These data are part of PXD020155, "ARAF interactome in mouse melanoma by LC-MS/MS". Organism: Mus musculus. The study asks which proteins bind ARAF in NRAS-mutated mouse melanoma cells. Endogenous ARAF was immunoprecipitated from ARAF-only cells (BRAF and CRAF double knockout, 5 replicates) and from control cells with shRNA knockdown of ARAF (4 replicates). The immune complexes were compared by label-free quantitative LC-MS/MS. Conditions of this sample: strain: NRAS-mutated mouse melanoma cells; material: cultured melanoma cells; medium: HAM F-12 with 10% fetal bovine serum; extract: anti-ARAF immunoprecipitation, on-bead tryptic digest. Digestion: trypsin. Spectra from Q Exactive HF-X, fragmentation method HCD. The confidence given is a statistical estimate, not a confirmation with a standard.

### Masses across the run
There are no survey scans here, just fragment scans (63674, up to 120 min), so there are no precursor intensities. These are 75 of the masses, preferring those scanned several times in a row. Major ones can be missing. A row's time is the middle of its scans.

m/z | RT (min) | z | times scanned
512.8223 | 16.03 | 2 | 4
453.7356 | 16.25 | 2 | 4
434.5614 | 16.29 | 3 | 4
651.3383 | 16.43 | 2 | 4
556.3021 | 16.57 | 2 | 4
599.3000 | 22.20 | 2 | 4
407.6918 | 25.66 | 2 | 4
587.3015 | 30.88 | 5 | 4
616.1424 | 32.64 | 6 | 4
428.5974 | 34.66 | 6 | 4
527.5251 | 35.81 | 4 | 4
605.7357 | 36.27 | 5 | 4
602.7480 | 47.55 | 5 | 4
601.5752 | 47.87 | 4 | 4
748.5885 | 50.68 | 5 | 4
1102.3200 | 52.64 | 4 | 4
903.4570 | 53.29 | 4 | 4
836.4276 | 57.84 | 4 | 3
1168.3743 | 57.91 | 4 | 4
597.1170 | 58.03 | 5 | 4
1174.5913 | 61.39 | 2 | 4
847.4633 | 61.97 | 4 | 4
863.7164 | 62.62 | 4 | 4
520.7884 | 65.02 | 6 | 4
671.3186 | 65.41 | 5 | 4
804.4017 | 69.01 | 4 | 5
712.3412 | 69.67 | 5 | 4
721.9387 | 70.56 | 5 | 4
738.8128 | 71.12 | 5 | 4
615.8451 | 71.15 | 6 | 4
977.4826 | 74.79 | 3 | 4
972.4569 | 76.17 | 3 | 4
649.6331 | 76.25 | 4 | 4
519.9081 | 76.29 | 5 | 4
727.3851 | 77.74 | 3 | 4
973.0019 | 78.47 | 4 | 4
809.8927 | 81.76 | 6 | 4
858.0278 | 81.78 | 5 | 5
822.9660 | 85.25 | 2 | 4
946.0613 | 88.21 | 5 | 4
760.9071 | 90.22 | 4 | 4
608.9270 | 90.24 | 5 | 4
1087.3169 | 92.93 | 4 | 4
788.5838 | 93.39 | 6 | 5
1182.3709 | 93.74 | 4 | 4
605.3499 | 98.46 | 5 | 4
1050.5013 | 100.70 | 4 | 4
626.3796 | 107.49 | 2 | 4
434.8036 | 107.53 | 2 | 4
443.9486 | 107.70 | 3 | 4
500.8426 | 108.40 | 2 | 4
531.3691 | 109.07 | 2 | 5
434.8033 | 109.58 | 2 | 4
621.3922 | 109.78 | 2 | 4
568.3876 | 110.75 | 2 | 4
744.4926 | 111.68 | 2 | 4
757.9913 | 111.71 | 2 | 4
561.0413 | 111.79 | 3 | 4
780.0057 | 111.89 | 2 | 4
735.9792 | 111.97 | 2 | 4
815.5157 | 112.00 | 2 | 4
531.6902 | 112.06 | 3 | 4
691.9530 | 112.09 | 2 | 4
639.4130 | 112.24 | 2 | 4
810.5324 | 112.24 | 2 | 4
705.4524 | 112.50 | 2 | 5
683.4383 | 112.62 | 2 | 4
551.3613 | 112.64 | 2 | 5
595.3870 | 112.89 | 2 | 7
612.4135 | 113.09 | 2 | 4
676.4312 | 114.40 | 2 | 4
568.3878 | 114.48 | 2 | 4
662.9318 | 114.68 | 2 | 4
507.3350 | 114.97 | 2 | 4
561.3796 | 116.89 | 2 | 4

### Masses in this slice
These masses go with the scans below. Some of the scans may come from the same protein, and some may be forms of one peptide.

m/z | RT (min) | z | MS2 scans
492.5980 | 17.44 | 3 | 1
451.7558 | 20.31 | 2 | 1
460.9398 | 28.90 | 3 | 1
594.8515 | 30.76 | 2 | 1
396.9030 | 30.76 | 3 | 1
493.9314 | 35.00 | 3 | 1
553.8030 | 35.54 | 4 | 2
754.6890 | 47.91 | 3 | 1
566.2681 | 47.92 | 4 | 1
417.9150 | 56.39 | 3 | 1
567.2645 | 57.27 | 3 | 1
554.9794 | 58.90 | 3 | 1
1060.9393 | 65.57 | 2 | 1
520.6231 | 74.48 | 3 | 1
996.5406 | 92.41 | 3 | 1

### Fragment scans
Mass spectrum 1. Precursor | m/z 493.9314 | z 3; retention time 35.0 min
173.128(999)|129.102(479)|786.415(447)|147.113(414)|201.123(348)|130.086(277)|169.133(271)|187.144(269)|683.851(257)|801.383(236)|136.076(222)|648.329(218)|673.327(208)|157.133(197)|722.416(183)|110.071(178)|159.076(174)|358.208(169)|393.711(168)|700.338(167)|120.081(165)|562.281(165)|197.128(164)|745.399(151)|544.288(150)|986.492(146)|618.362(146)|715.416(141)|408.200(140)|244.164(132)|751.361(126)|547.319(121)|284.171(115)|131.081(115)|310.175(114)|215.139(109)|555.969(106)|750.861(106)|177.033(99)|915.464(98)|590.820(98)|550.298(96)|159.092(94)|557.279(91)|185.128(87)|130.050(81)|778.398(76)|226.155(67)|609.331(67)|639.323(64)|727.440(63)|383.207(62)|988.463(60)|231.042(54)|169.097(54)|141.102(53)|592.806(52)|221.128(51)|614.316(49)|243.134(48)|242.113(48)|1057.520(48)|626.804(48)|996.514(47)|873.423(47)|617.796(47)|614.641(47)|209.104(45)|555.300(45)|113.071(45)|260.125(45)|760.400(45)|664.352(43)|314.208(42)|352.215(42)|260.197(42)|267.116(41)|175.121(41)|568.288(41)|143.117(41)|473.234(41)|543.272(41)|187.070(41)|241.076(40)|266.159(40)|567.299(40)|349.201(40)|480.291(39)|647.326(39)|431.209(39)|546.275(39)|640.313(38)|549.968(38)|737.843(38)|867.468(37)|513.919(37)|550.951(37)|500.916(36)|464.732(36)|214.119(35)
Ion assignments: y1 +K at 147.113 | y2 +Y at 310.175 | y7 at 867.468 | y8 +E at 996.514 | y9++ +I at 555.300 | y10++ +A at 590.820 | y11++ +D at 648.329 | y12++ +A at 683.851 | b2 +IA at 185.128 | y1-H2O at 129.102 | y1-NH3 at 130.086 | y11-H2O++ at 639.323 | a2 at 157.133 | imm(Y) at 136.076
Top candidate: IADAIENRSTVYK, 99%

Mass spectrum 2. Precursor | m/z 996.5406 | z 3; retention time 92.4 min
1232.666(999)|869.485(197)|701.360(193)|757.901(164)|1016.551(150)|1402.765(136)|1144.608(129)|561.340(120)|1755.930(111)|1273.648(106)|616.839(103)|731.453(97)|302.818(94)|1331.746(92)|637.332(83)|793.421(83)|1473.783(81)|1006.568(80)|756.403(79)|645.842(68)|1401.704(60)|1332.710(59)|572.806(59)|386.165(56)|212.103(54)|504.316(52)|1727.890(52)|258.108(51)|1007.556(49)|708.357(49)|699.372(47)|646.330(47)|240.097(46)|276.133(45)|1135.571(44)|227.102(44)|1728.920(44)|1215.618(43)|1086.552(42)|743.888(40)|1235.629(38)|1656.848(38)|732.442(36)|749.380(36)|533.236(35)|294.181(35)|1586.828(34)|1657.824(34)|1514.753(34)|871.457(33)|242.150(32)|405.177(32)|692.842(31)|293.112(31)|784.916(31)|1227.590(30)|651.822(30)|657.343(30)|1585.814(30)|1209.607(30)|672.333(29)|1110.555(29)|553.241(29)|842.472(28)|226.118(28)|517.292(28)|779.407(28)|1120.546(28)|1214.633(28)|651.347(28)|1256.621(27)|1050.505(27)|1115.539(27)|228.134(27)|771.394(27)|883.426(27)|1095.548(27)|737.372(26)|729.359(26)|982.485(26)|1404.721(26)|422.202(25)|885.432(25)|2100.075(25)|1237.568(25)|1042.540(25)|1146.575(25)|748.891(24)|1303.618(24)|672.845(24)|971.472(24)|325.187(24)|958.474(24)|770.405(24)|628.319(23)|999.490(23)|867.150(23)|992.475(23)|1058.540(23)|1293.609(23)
Ion assignments: y2 +FK at 294.181 | y4 +PL at 504.316 | y5 +G at 561.340 | y7 +GL at 731.453 | y9 +FQ at 1006.568 | y11 +PE at 1232.666 | y11++ at 616.839 | y12 +V at 1331.746 | y13 +A at 1402.765 | y14 +A at 1473.783 | b3 +VAA at 242.150 | b7 at 756.403 | b8 +I at 869.485 | b9 +F at 1016.551 | b10 +Q at 1144.608 | b10++ at 572.806 | b11 +E at 1273.648 | b11++ at 637.332 | b12 +Q at 1401.704 | b12++ at 701.360 | b13++ +L at 757.901 | b14 +A at 1585.814 | b14++ at 793.421 | b15 +A at 1656.848 | b16 +V at 1755.930 | y8-NH3 at 842.472 | y11-H2O at 1214.633 | y11-NH3 at 1215.618 | b4-H2O at 325.187 | b11-NH3 at 1256.621 | b11-H2O++ at 628.319 | b12-NH3++ at 692.842 | b13-H2O++ at 748.891 | b13-NH3++ at 749.380 | b14-NH3++ at 784.916 | PE internal at 227.102 | GLG internal at 228.134 | QE-H2O internal at 240.097 | QE internal at 258.108 | FQ internal at 276.133 | QEQ internal at 386.165 | FQE internal at 405.177 | FQEQ internal at 533.236 | PEFQGL internal at 672.333 | b14 isotope at 1586.828
Top candidate: VAATRQEIFQEQLAAVPEFQGLGPLFK, 99%

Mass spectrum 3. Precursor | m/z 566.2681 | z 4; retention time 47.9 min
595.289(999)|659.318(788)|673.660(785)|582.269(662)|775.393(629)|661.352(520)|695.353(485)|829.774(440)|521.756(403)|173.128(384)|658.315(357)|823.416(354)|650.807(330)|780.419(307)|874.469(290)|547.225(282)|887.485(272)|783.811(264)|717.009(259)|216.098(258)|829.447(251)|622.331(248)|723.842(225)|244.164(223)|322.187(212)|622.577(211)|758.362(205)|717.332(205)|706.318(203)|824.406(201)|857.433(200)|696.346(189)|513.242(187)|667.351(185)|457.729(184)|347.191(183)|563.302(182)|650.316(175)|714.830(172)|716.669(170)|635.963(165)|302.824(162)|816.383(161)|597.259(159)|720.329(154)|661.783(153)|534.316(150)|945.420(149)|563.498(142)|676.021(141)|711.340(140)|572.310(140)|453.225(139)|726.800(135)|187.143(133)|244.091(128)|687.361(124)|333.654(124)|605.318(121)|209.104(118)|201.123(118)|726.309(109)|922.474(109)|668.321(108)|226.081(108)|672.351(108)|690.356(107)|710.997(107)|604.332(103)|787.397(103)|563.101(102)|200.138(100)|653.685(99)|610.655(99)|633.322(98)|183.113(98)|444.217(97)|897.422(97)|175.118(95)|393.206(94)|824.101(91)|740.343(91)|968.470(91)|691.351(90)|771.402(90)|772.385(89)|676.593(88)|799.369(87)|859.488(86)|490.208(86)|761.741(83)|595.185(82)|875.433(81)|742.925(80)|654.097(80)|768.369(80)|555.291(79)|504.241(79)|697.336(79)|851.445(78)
Ion assignments: y1 +R at 175.118 | y4 +YRQ at 622.331 | y5++ +Y at 393.206 | y6++ +E at 457.729 | y7++ +Q at 521.756 | y8++ +F at 595.289 | y9++ +Q at 659.318 | y10++ +E at 723.842 | y14+++ at 635.963 | y15+++ +L at 673.660 | y16+++ +E at 716.669 | b2 +NE at 244.091 | b7 at 816.383 | b8 +E at 945.420 | y4-H2O at 604.332 | y4-NH3 at 605.318 | y5-NH3 at 768.369 | y6-NH3 at 897.422 | y7-NH3++ at 513.242 | y9-H2O++ at 650.316 | y9-NH3++ at 650.807 | y10-H2O++ at 714.830 | b2-H2O at 226.081 | b6-H2O at 697.336 | b7-NH3 at 799.369 | a2 at 216.098 | y16+++ isotope at 717.009
Top candidate: NELRDSTEQFQEYYRQR, 99%

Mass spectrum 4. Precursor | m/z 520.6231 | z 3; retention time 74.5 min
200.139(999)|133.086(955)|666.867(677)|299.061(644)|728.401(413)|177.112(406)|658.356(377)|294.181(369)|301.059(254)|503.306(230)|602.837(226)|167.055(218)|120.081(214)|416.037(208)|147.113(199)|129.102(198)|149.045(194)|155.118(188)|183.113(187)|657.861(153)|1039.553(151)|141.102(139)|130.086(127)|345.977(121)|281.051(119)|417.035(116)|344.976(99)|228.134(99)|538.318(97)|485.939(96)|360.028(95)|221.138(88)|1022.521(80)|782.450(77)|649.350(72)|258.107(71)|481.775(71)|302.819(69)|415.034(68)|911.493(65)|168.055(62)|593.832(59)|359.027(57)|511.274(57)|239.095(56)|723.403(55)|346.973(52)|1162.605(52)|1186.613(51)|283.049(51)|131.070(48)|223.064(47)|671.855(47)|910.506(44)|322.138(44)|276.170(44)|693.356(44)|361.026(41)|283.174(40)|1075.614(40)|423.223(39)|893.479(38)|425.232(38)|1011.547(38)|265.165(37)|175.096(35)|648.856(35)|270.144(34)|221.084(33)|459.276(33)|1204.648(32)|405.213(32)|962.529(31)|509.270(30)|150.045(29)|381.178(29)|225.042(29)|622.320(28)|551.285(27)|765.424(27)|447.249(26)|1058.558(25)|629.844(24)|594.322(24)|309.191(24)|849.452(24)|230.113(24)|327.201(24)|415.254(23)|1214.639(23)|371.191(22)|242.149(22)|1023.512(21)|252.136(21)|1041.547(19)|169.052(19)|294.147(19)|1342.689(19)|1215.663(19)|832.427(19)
Ion assignments: y1 +K at 147.113 | y2 +F at 294.181 | y3 +E at 423.223 | y4 +Q at 551.285 | y5 +A at 622.320 | y6 +A at 693.356 | y7 +R at 849.452 | y7++ at 425.232 | y8++ +L at 481.775 | y9 +L at 1075.614 | y9++ at 538.318 | y10++ +E at 602.837 | y11++ +Q at 666.867 | y12++ +I at 723.403 | b2 +NI at 228.134 | y1-H2O at 129.102 | y1-NH3 at 130.086 | y2-H2O at 276.170 | y3-H2O at 405.213 | y7-NH3 at 832.427 | y10-H2O++ at 593.832 | y10-NH3++ at 594.322 | y11-H2O++ at 657.861 | y11-NH3++ at 658.356 | a2 at 200.139 | IQE internal at 371.191 | imm(F) at 120.081
Top candidate: NIQELLRAAQEFK, 99%

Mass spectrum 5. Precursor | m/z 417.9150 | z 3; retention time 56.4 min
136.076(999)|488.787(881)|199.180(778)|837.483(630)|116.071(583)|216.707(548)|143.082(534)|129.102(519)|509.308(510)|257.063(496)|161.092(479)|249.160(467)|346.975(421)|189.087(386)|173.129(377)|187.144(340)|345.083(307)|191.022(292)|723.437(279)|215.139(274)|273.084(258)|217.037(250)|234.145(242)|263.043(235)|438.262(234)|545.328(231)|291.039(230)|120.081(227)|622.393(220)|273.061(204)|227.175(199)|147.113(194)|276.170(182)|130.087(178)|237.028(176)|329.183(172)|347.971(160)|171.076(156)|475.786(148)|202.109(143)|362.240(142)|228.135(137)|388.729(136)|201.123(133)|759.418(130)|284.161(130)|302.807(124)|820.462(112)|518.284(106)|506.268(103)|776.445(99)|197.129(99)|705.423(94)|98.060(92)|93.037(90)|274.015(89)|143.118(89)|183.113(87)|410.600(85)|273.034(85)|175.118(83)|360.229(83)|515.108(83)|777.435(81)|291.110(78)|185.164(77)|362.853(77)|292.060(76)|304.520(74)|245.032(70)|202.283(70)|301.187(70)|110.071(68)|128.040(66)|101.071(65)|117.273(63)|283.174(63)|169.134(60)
Ion assignments: y1 +K at 147.113 | y2 +S at 234.145 | y3 +K at 362.240 | y4 +F at 509.308 | y5 +L at 622.393 | y6 +T at 723.437 | y7 +N at 837.483 | y8++ +I at 475.786 | b2 +ST at 189.087 | y1-H2O at 129.102 | y1-NH3 at 130.087 | y6-H2O at 705.423 | y7-NH3 at 820.462 | b2-H2O at 171.076 | b3-H2O at 284.161 | a2 at 161.092 | INT internal at 329.183 | imm(F) at 120.081
Top candidate: STLINTLFKSK, 99%

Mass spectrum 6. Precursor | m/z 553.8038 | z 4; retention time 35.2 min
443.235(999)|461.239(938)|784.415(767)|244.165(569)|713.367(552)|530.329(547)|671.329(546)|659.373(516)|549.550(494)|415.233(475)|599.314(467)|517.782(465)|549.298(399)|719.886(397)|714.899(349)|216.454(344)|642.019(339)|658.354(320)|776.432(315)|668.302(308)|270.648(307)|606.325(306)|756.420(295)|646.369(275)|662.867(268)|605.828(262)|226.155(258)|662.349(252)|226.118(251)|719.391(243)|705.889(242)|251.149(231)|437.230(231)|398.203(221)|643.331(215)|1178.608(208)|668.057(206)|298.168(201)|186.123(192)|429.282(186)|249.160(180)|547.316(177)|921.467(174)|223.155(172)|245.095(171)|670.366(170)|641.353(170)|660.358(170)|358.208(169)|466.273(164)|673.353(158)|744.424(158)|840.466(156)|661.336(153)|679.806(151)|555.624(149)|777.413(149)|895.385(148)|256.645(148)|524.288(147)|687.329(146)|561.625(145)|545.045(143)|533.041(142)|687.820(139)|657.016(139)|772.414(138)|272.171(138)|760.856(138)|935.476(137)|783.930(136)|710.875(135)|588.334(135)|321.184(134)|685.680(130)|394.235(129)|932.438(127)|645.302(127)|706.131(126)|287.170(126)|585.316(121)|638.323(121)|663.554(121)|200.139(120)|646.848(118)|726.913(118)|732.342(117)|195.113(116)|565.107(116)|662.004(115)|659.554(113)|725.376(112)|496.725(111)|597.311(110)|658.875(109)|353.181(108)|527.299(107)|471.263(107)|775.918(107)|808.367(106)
Ion assignments: y2 +PK at 244.165 | y4 +GK at 429.282 | y5 +T at 530.329 | y6 +E at 659.373 | y7++ +K at 394.235 | y11++ at 646.369 | y12++ +H at 714.899 | b4 at 443.235 | b5++ +P at 270.648 | b6 +M at 671.329 | b7 +I at 784.415 | b8 +H at 921.467 | b8++ at 461.239 | b9++ +I at 517.782 | b10++ +Y at 599.314 | b12++ +LD at 713.367 | b13++ +K at 777.413 | b14+++ +E at 561.625 | b17+++ +TGK at 657.016 | y2-H2O at 226.155 | y6-H2O at 641.353 | y6-H2O++ at 321.184 | y12-H2O++ at 705.889 | b11-H2O++ at 646.848 | a6 at 643.331 | a7 at 756.420 | p-H2O++++ at 549.298 | p-NH3++++ at 549.550 | GK internal at 186.123 | IH-CO internal at 223.155 | QP internal at 226.118 | IH internal at 251.149 | TGK internal at 287.170 | IHIY internal at 527.299
Top candidate: RTGQPMIHIYLDKETGKPK, 99%

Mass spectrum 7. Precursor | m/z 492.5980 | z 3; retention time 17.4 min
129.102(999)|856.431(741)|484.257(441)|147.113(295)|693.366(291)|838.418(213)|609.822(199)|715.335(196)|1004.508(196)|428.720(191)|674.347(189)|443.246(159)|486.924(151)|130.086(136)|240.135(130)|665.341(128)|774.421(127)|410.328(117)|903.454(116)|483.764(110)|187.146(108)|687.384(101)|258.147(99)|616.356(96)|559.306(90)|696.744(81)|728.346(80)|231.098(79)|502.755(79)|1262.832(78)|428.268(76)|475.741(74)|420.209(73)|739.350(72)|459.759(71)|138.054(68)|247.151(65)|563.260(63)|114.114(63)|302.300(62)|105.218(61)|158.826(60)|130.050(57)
Ion assignments: y1 +K at 147.113 | y5 at 616.356 | y6 +A at 687.384 | y7 +S at 774.421 | y8 +E at 903.454 | y9 +T at 1004.508 | y9++ at 502.755 | y10++ +I at 559.306 | y11++ +T at 609.822 | y12++ +E at 674.347 | b2 +KE at 258.147 | b12++ at 665.341 | y1-H2O at 129.102 | y1-NH3 at 130.086 | b2-H2O at 240.135 | p-NH3+++ at 486.924
Top candidate: KETITESAGRQQK, 99%

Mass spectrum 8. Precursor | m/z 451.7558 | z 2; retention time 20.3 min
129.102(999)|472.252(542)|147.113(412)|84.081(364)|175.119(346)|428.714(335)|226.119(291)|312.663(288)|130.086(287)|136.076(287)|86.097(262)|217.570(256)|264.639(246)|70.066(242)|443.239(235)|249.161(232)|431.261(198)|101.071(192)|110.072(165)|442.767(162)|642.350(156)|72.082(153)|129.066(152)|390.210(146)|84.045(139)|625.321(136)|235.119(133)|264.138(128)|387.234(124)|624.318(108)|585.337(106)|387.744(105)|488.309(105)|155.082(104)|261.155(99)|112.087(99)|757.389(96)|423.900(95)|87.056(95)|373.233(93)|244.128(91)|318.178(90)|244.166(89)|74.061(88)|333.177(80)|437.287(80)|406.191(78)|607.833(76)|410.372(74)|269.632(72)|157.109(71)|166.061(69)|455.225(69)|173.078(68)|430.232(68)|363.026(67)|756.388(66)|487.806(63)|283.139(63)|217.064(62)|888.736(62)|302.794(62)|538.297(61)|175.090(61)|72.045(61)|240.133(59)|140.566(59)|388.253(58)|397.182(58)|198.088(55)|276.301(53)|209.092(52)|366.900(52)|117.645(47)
Ion assignments: y1 +K at 147.113 | y2 +N at 261.155 | y3 +G at 318.178 | y4 +L at 431.261 | b4 at 472.252 | b5 +L at 585.337 | b6 +G at 642.350 | y1-H2O at 129.102 | y1-NH3 at 130.086 | y2-NH3 at 244.128 | y5-H2O++ at 264.639 | b4-NH3 at 455.225 | p-NH3++ at 443.239 | imm(K-NH3) at 84.081 | imm(L/I) at 86.097 | imm(N) at 87.056 | imm(R-NH3) at 112.087
Top candidate: RISDLGNK, 99%

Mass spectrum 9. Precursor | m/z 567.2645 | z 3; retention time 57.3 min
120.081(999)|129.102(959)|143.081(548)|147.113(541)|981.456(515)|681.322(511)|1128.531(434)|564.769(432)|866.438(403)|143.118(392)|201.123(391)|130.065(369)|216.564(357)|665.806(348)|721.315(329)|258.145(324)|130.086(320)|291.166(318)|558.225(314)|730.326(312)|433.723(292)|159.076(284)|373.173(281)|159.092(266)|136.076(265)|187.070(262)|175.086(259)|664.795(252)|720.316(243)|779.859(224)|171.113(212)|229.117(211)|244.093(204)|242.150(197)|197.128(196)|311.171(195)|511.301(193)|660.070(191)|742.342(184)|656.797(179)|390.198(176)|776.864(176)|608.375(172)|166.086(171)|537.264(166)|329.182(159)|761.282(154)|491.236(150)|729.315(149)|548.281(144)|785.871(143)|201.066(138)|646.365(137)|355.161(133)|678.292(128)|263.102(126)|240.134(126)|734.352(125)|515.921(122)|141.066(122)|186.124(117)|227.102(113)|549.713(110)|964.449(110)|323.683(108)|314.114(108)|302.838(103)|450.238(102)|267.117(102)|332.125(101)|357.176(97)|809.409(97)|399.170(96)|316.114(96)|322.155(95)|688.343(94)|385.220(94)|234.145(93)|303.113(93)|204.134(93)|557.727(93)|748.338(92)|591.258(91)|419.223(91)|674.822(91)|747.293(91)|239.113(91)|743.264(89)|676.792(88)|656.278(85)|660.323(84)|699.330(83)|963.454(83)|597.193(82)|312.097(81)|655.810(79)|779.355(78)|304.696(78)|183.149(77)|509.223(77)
Ion assignments: none made
Top candidate: no reliable match

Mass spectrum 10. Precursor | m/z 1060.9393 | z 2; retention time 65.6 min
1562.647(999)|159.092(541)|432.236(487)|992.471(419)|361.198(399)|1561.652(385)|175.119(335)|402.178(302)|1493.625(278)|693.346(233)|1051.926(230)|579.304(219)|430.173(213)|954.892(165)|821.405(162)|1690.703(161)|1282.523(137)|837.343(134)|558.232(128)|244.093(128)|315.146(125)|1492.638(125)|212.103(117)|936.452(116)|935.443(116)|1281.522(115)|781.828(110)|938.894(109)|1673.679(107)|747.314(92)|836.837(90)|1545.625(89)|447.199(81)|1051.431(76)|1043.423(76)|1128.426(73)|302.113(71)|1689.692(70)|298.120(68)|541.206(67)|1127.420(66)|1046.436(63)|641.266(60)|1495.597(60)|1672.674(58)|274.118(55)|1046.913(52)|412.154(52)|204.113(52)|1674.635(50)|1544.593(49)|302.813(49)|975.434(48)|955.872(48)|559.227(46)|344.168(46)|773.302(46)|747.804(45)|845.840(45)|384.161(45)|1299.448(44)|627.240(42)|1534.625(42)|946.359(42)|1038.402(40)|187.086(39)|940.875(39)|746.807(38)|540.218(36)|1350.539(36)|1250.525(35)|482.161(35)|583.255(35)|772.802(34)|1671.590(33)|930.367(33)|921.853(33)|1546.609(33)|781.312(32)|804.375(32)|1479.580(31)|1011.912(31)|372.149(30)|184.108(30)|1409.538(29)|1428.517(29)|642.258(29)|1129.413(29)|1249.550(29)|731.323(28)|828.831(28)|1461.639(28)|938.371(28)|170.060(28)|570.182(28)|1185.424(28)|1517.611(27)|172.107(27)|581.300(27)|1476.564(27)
Ion assignments: y1 +R at 175.119 | y2 +W at 361.198 | y3 +A at 432.236 | y4 +F at 579.304 | y5 +N at 693.346 | y6 +Q at 821.405 | y7 +N at 935.443 | y8 +G at 992.471 | y11 +PGC at 1249.550 | b3 +AGD at 244.093 | b4 +W at 430.173 | b5 +Q at 558.232 | b11 at 1129.413 | y2-NH3 at 344.168 | y6-NH3 at 804.375 | b5-H2O at 540.218 | b5-NH3 at 541.206 | a4 at 402.178 | imm(W) at 159.092 | y7 isotope at 936.452
Top candidate: AGDWQCPNPGCGNQNFAWR, 99%

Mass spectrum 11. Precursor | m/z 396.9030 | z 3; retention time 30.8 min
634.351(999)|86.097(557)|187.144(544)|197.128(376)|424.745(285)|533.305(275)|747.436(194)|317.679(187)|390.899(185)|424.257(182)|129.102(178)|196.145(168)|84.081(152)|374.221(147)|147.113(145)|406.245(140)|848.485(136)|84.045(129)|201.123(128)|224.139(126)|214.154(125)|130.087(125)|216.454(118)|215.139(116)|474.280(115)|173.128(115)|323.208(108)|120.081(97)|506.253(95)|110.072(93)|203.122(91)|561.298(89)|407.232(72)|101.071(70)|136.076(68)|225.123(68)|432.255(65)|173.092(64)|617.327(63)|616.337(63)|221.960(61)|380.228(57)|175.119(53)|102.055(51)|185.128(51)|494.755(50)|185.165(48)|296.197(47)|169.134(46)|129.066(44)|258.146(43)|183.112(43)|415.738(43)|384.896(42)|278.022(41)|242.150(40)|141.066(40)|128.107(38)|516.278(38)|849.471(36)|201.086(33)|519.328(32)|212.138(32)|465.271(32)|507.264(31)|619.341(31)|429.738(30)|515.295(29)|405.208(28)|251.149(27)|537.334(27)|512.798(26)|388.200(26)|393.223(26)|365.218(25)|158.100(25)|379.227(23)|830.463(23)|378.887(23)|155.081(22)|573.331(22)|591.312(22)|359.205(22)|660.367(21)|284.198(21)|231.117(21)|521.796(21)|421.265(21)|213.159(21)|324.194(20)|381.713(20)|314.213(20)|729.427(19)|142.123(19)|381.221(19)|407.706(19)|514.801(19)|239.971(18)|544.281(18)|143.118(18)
Ion assignments: y1 +K at 147.113 | y3 +RE at 432.255 | y4 +T at 533.305 | y5 +T at 634.351 | y5++ at 317.679 | y6 +I at 747.436 | y6++ at 374.221 | y7 +T at 848.485 | y7++ at 424.745 | y8++ +V at 474.280 | b2 +QL at 242.150 | b9++ at 521.796 | y1-H2O at 129.102 | y1-NH3 at 130.087 | y2-H2O at 258.146 | y4-H2O at 515.295 | y4-NH3 at 516.278 | y5-H2O at 616.337 | y5-NH3 at 617.327 | y6-H2O at 729.427 | y6-H2O++ at 365.218 | y7-H2O++ at 415.738 | y8-H2O++ at 465.271 | b2-H2O at 224.139 | b2-NH3 at 225.123 | b3-H2O at 323.208 | b3-NH3 at 324.194 | b4-H2O at 424.257 | b5-H2O at 537.334 | a1 at 101.071 | a2 at 214.154 | p-H2O+++ at 390.899 | VT-CO internal at 173.128 | VT-H2O internal at 183.112 | LV-CO internal at 185.165 | TI-CO internal at 187.144 | TI-H2O internal at 197.128 | VT internal at 201.123 | LV internal at 213.159 | TI internal at 215.139 | TTR internal at 359.205 | imm(E-H2O) at 84.045 | imm(K-NH3) at 84.081 | imm(L/I) at 86.097 | imm(E) at 102.055
Top candidate: QLVTITTREK, 99%

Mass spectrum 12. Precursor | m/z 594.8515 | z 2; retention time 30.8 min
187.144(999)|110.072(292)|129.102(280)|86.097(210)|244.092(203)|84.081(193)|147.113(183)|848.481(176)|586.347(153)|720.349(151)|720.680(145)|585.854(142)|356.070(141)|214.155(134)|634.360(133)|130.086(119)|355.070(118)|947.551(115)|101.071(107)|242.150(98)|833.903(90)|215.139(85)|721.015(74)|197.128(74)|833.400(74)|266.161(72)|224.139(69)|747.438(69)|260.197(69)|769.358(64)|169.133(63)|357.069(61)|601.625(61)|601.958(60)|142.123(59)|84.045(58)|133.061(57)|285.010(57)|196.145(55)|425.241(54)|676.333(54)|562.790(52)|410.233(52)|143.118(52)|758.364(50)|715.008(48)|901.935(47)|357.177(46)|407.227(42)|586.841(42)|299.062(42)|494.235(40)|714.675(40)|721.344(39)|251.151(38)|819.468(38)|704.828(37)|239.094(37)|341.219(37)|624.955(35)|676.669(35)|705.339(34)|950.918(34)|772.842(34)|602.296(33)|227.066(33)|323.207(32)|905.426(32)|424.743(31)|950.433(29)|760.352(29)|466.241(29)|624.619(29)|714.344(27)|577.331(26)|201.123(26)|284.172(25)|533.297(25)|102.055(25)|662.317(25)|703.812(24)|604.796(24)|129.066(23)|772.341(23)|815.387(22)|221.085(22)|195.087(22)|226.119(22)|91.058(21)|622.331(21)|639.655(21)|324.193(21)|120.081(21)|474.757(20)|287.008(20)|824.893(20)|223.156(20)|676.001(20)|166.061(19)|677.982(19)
Same neutral mass as scan 11, at another charge and at about the same time. Recurring here: that scan's b2, y1, y4, y5, y6, y7 and y7++.
Ion assignments: y1 +K at 147.113 | y4 +TRE at 533.297 | y5 +T at 634.360 | y6 +I at 747.438 | y7 +T at 848.481 | y7++ at 424.743 | y8 +V at 947.551 | b2 +QL at 242.150 | b3 +V at 341.219 | y1-H2O at 129.102 | y1-NH3 at 130.086 | b2-H2O at 224.139 | b3-H2O at 323.207 | b3-NH3 at 324.193 | b4-NH3 at 425.241 | a1 at 101.071 | a2 at 214.155 | p-H2O++ at 585.854 | p-NH3++ at 586.347 | imm(E-H2O) at 84.045 | imm(K-NH3) at 84.081 | imm(L/I) at 86.097 | imm(E) at 102.055
Top candidate: QLVTITTREK, 99%

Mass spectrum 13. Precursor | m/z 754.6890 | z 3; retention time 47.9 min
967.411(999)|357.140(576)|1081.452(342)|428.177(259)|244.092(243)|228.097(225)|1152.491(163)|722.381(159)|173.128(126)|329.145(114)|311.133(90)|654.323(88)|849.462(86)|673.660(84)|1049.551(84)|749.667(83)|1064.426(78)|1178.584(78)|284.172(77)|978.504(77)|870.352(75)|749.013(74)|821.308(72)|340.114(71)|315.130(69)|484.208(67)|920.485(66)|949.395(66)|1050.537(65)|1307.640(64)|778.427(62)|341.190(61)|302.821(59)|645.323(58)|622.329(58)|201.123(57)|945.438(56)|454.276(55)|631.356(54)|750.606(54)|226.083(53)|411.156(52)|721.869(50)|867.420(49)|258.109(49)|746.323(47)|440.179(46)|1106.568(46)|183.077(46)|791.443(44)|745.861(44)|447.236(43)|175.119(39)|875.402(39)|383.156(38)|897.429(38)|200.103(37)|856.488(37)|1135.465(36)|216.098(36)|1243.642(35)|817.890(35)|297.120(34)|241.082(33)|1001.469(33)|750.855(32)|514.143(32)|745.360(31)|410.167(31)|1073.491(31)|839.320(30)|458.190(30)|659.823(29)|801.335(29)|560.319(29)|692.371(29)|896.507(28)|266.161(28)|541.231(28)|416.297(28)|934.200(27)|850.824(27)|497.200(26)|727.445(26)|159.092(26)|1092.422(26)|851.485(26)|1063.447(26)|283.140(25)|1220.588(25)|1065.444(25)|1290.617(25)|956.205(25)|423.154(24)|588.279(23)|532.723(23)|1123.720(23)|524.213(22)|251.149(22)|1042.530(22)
The same neutral mass as scan 3, at another charge and at about the same time. Shared peaks include scan 3's b2, b8 and y1.
Ion assignments: y1 +R at 175.119 | y7 at 1042.530 | y12++ at 817.890 | y13++ +D at 875.402 | b2 +NE at 244.092 | b8 at 945.438 | b9 +Q at 1073.491 | y6-NH3 at 897.429 | y15-NH3++ at 1001.469 | b2-H2O at 226.083 | a2 at 216.098 | p-NH3+++ at 749.013
Top candidate: NELRDSTEQFQEYYRQR, 90%

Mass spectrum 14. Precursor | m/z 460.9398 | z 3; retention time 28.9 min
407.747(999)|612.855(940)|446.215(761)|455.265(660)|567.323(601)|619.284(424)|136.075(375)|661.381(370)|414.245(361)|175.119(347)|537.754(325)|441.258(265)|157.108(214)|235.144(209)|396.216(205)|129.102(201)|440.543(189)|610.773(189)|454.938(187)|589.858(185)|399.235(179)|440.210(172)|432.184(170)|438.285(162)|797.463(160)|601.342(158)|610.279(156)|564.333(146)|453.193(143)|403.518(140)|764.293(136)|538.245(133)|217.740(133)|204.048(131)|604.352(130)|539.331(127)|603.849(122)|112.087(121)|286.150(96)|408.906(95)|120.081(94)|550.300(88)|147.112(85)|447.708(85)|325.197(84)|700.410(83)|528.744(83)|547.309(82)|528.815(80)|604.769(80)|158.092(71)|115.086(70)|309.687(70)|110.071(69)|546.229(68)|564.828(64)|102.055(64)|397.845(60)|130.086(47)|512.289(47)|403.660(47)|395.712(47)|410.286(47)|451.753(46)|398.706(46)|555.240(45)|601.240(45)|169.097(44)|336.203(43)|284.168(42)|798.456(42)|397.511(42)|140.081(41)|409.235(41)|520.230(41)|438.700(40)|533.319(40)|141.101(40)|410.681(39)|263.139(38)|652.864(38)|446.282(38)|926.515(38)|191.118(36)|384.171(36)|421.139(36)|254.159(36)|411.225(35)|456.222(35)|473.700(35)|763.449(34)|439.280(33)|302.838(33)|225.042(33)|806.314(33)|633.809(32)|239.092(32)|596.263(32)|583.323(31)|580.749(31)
Ion assignments: y1 +R at 175.119 | y5++ at 309.687 | y7++ +PV at 407.747 | y9++ +LE at 528.815 | y10++ +A at 564.333 | y11++ +P at 612.855 | y11+++ at 408.906 | b2 +RP at 254.159 | b3 +A at 325.197 | b4 +L at 438.285 | b5 +E at 567.323 | b5++ at 284.168 | b7 +PV at 763.449 | b10++ +RSS at 547.309 | b11++ +L at 603.849 | y1-H2O at 157.108 | y1-NH3 at 158.092 | y5-NH3 at 601.342 | y6-NH3 at 700.410 | y7-NH3 at 797.463 | y7-NH3++ at 399.235 | b5-NH3 at 550.300 | a4 at 410.286 | a5 at 539.331 | p-H2O+++ at 454.938 | p-NH3+++ at 455.265 | PALE internal at 411.225 | imm(E) at 102.055 | imm(R-NH3) at 112.087 | b11++ isotope at 604.352
Top candidate: RPALEPVRSSLR, 99%

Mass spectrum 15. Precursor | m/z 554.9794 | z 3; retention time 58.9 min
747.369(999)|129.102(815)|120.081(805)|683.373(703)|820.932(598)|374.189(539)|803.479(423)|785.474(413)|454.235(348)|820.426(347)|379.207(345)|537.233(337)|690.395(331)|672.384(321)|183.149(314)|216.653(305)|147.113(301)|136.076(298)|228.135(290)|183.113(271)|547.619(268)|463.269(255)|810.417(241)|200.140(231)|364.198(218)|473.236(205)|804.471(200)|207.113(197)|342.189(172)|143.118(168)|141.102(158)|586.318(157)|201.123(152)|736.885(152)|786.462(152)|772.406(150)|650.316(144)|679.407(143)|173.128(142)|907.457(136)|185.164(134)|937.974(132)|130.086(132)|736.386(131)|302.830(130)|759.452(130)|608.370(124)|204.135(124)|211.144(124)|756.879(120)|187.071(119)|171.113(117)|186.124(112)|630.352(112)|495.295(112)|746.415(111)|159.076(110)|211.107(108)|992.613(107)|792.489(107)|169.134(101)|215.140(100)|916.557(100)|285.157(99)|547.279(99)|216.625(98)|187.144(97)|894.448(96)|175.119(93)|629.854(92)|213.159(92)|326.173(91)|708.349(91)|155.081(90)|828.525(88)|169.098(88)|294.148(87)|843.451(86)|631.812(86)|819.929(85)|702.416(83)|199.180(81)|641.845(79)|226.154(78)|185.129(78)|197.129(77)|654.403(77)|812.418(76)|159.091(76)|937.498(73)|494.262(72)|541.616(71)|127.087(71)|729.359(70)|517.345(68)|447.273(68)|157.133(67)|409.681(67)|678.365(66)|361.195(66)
Ion assignments: y1 +K at 147.113 | y2 +M(ox) at 294.148 | y4 +DQ at 537.233 | y5 +I at 650.316 | y6 +P at 747.369 | y6++ at 374.189 | b3 +LQH at 379.207 | b6 +PLT at 690.395 | b7 +I at 803.479 | b8 +L at 916.557 | y1-H2O at 129.102 | y1-NH3 at 130.086 | y4-CH4SO at 473.236 | y5-CH4SO at 586.318 | y6-CH4SO at 683.373 | y6-H2O at 729.359 | y6-CH4SO++ at 342.189 | b3-H2O at 361.195 | b6-H2O at 672.384 | b7-H2O at 785.474 | PID internal at 326.173
Top candidate: LQHPLTILPIDQM(ox)K, 99%

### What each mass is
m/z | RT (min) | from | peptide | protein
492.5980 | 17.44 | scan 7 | KETITESAGRQQK | Tmco1
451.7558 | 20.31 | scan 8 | RISDLGNK | Wdr47
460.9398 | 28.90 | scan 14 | RPALEPVRSSLR | Git1
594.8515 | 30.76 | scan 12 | QLVTITTREK | Git1
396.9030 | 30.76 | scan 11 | QLVTITTREK | Git1
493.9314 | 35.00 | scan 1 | IADAIENRSTVYK | Gnl3l
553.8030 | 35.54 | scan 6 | RTGQPMIHIYLDKETGKPK | Ewsr1
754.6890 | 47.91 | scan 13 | NELRDSTEQFQEYYRQR | Wdr47
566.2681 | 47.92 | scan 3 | NELRDSTEQFQEYYRQR | Wdr47
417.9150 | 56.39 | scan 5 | STLINTLFKSK | Septin9
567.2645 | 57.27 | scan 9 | unlabelled | -
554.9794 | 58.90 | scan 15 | LQHPLTILPIDQM(ox)K | Spry4
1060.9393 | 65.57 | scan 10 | AGDWQCPNPGCGNQNFAWR | Ewsr1
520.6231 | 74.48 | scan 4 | NIQELLRAAQEFK | Git1
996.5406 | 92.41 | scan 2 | VAATRQEIFQEQLAAVPEFQGLGPLFK | Copg1

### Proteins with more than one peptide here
- Scans 3, 8 and 13: 2 peptides of WD repeat-containing protein 47 (Wdr47, Q8CGF6). These scans cover residues 330-337 and 418-434 of its 920 residues.
- Scans 4, 11, 12 and 14: 3 peptides of ARF GTPase-activating protein GIT1 (Git1, Q68FF6). These scans cover residues 664-676, 701-712 and 759-768 of its 770 residues.
- Scans 6 and 10: 2 peptides of RNA-binding protein EWS (Ewsr1, Q61545). These scans cover residues 391-409 and 518-536 of its 655 residues.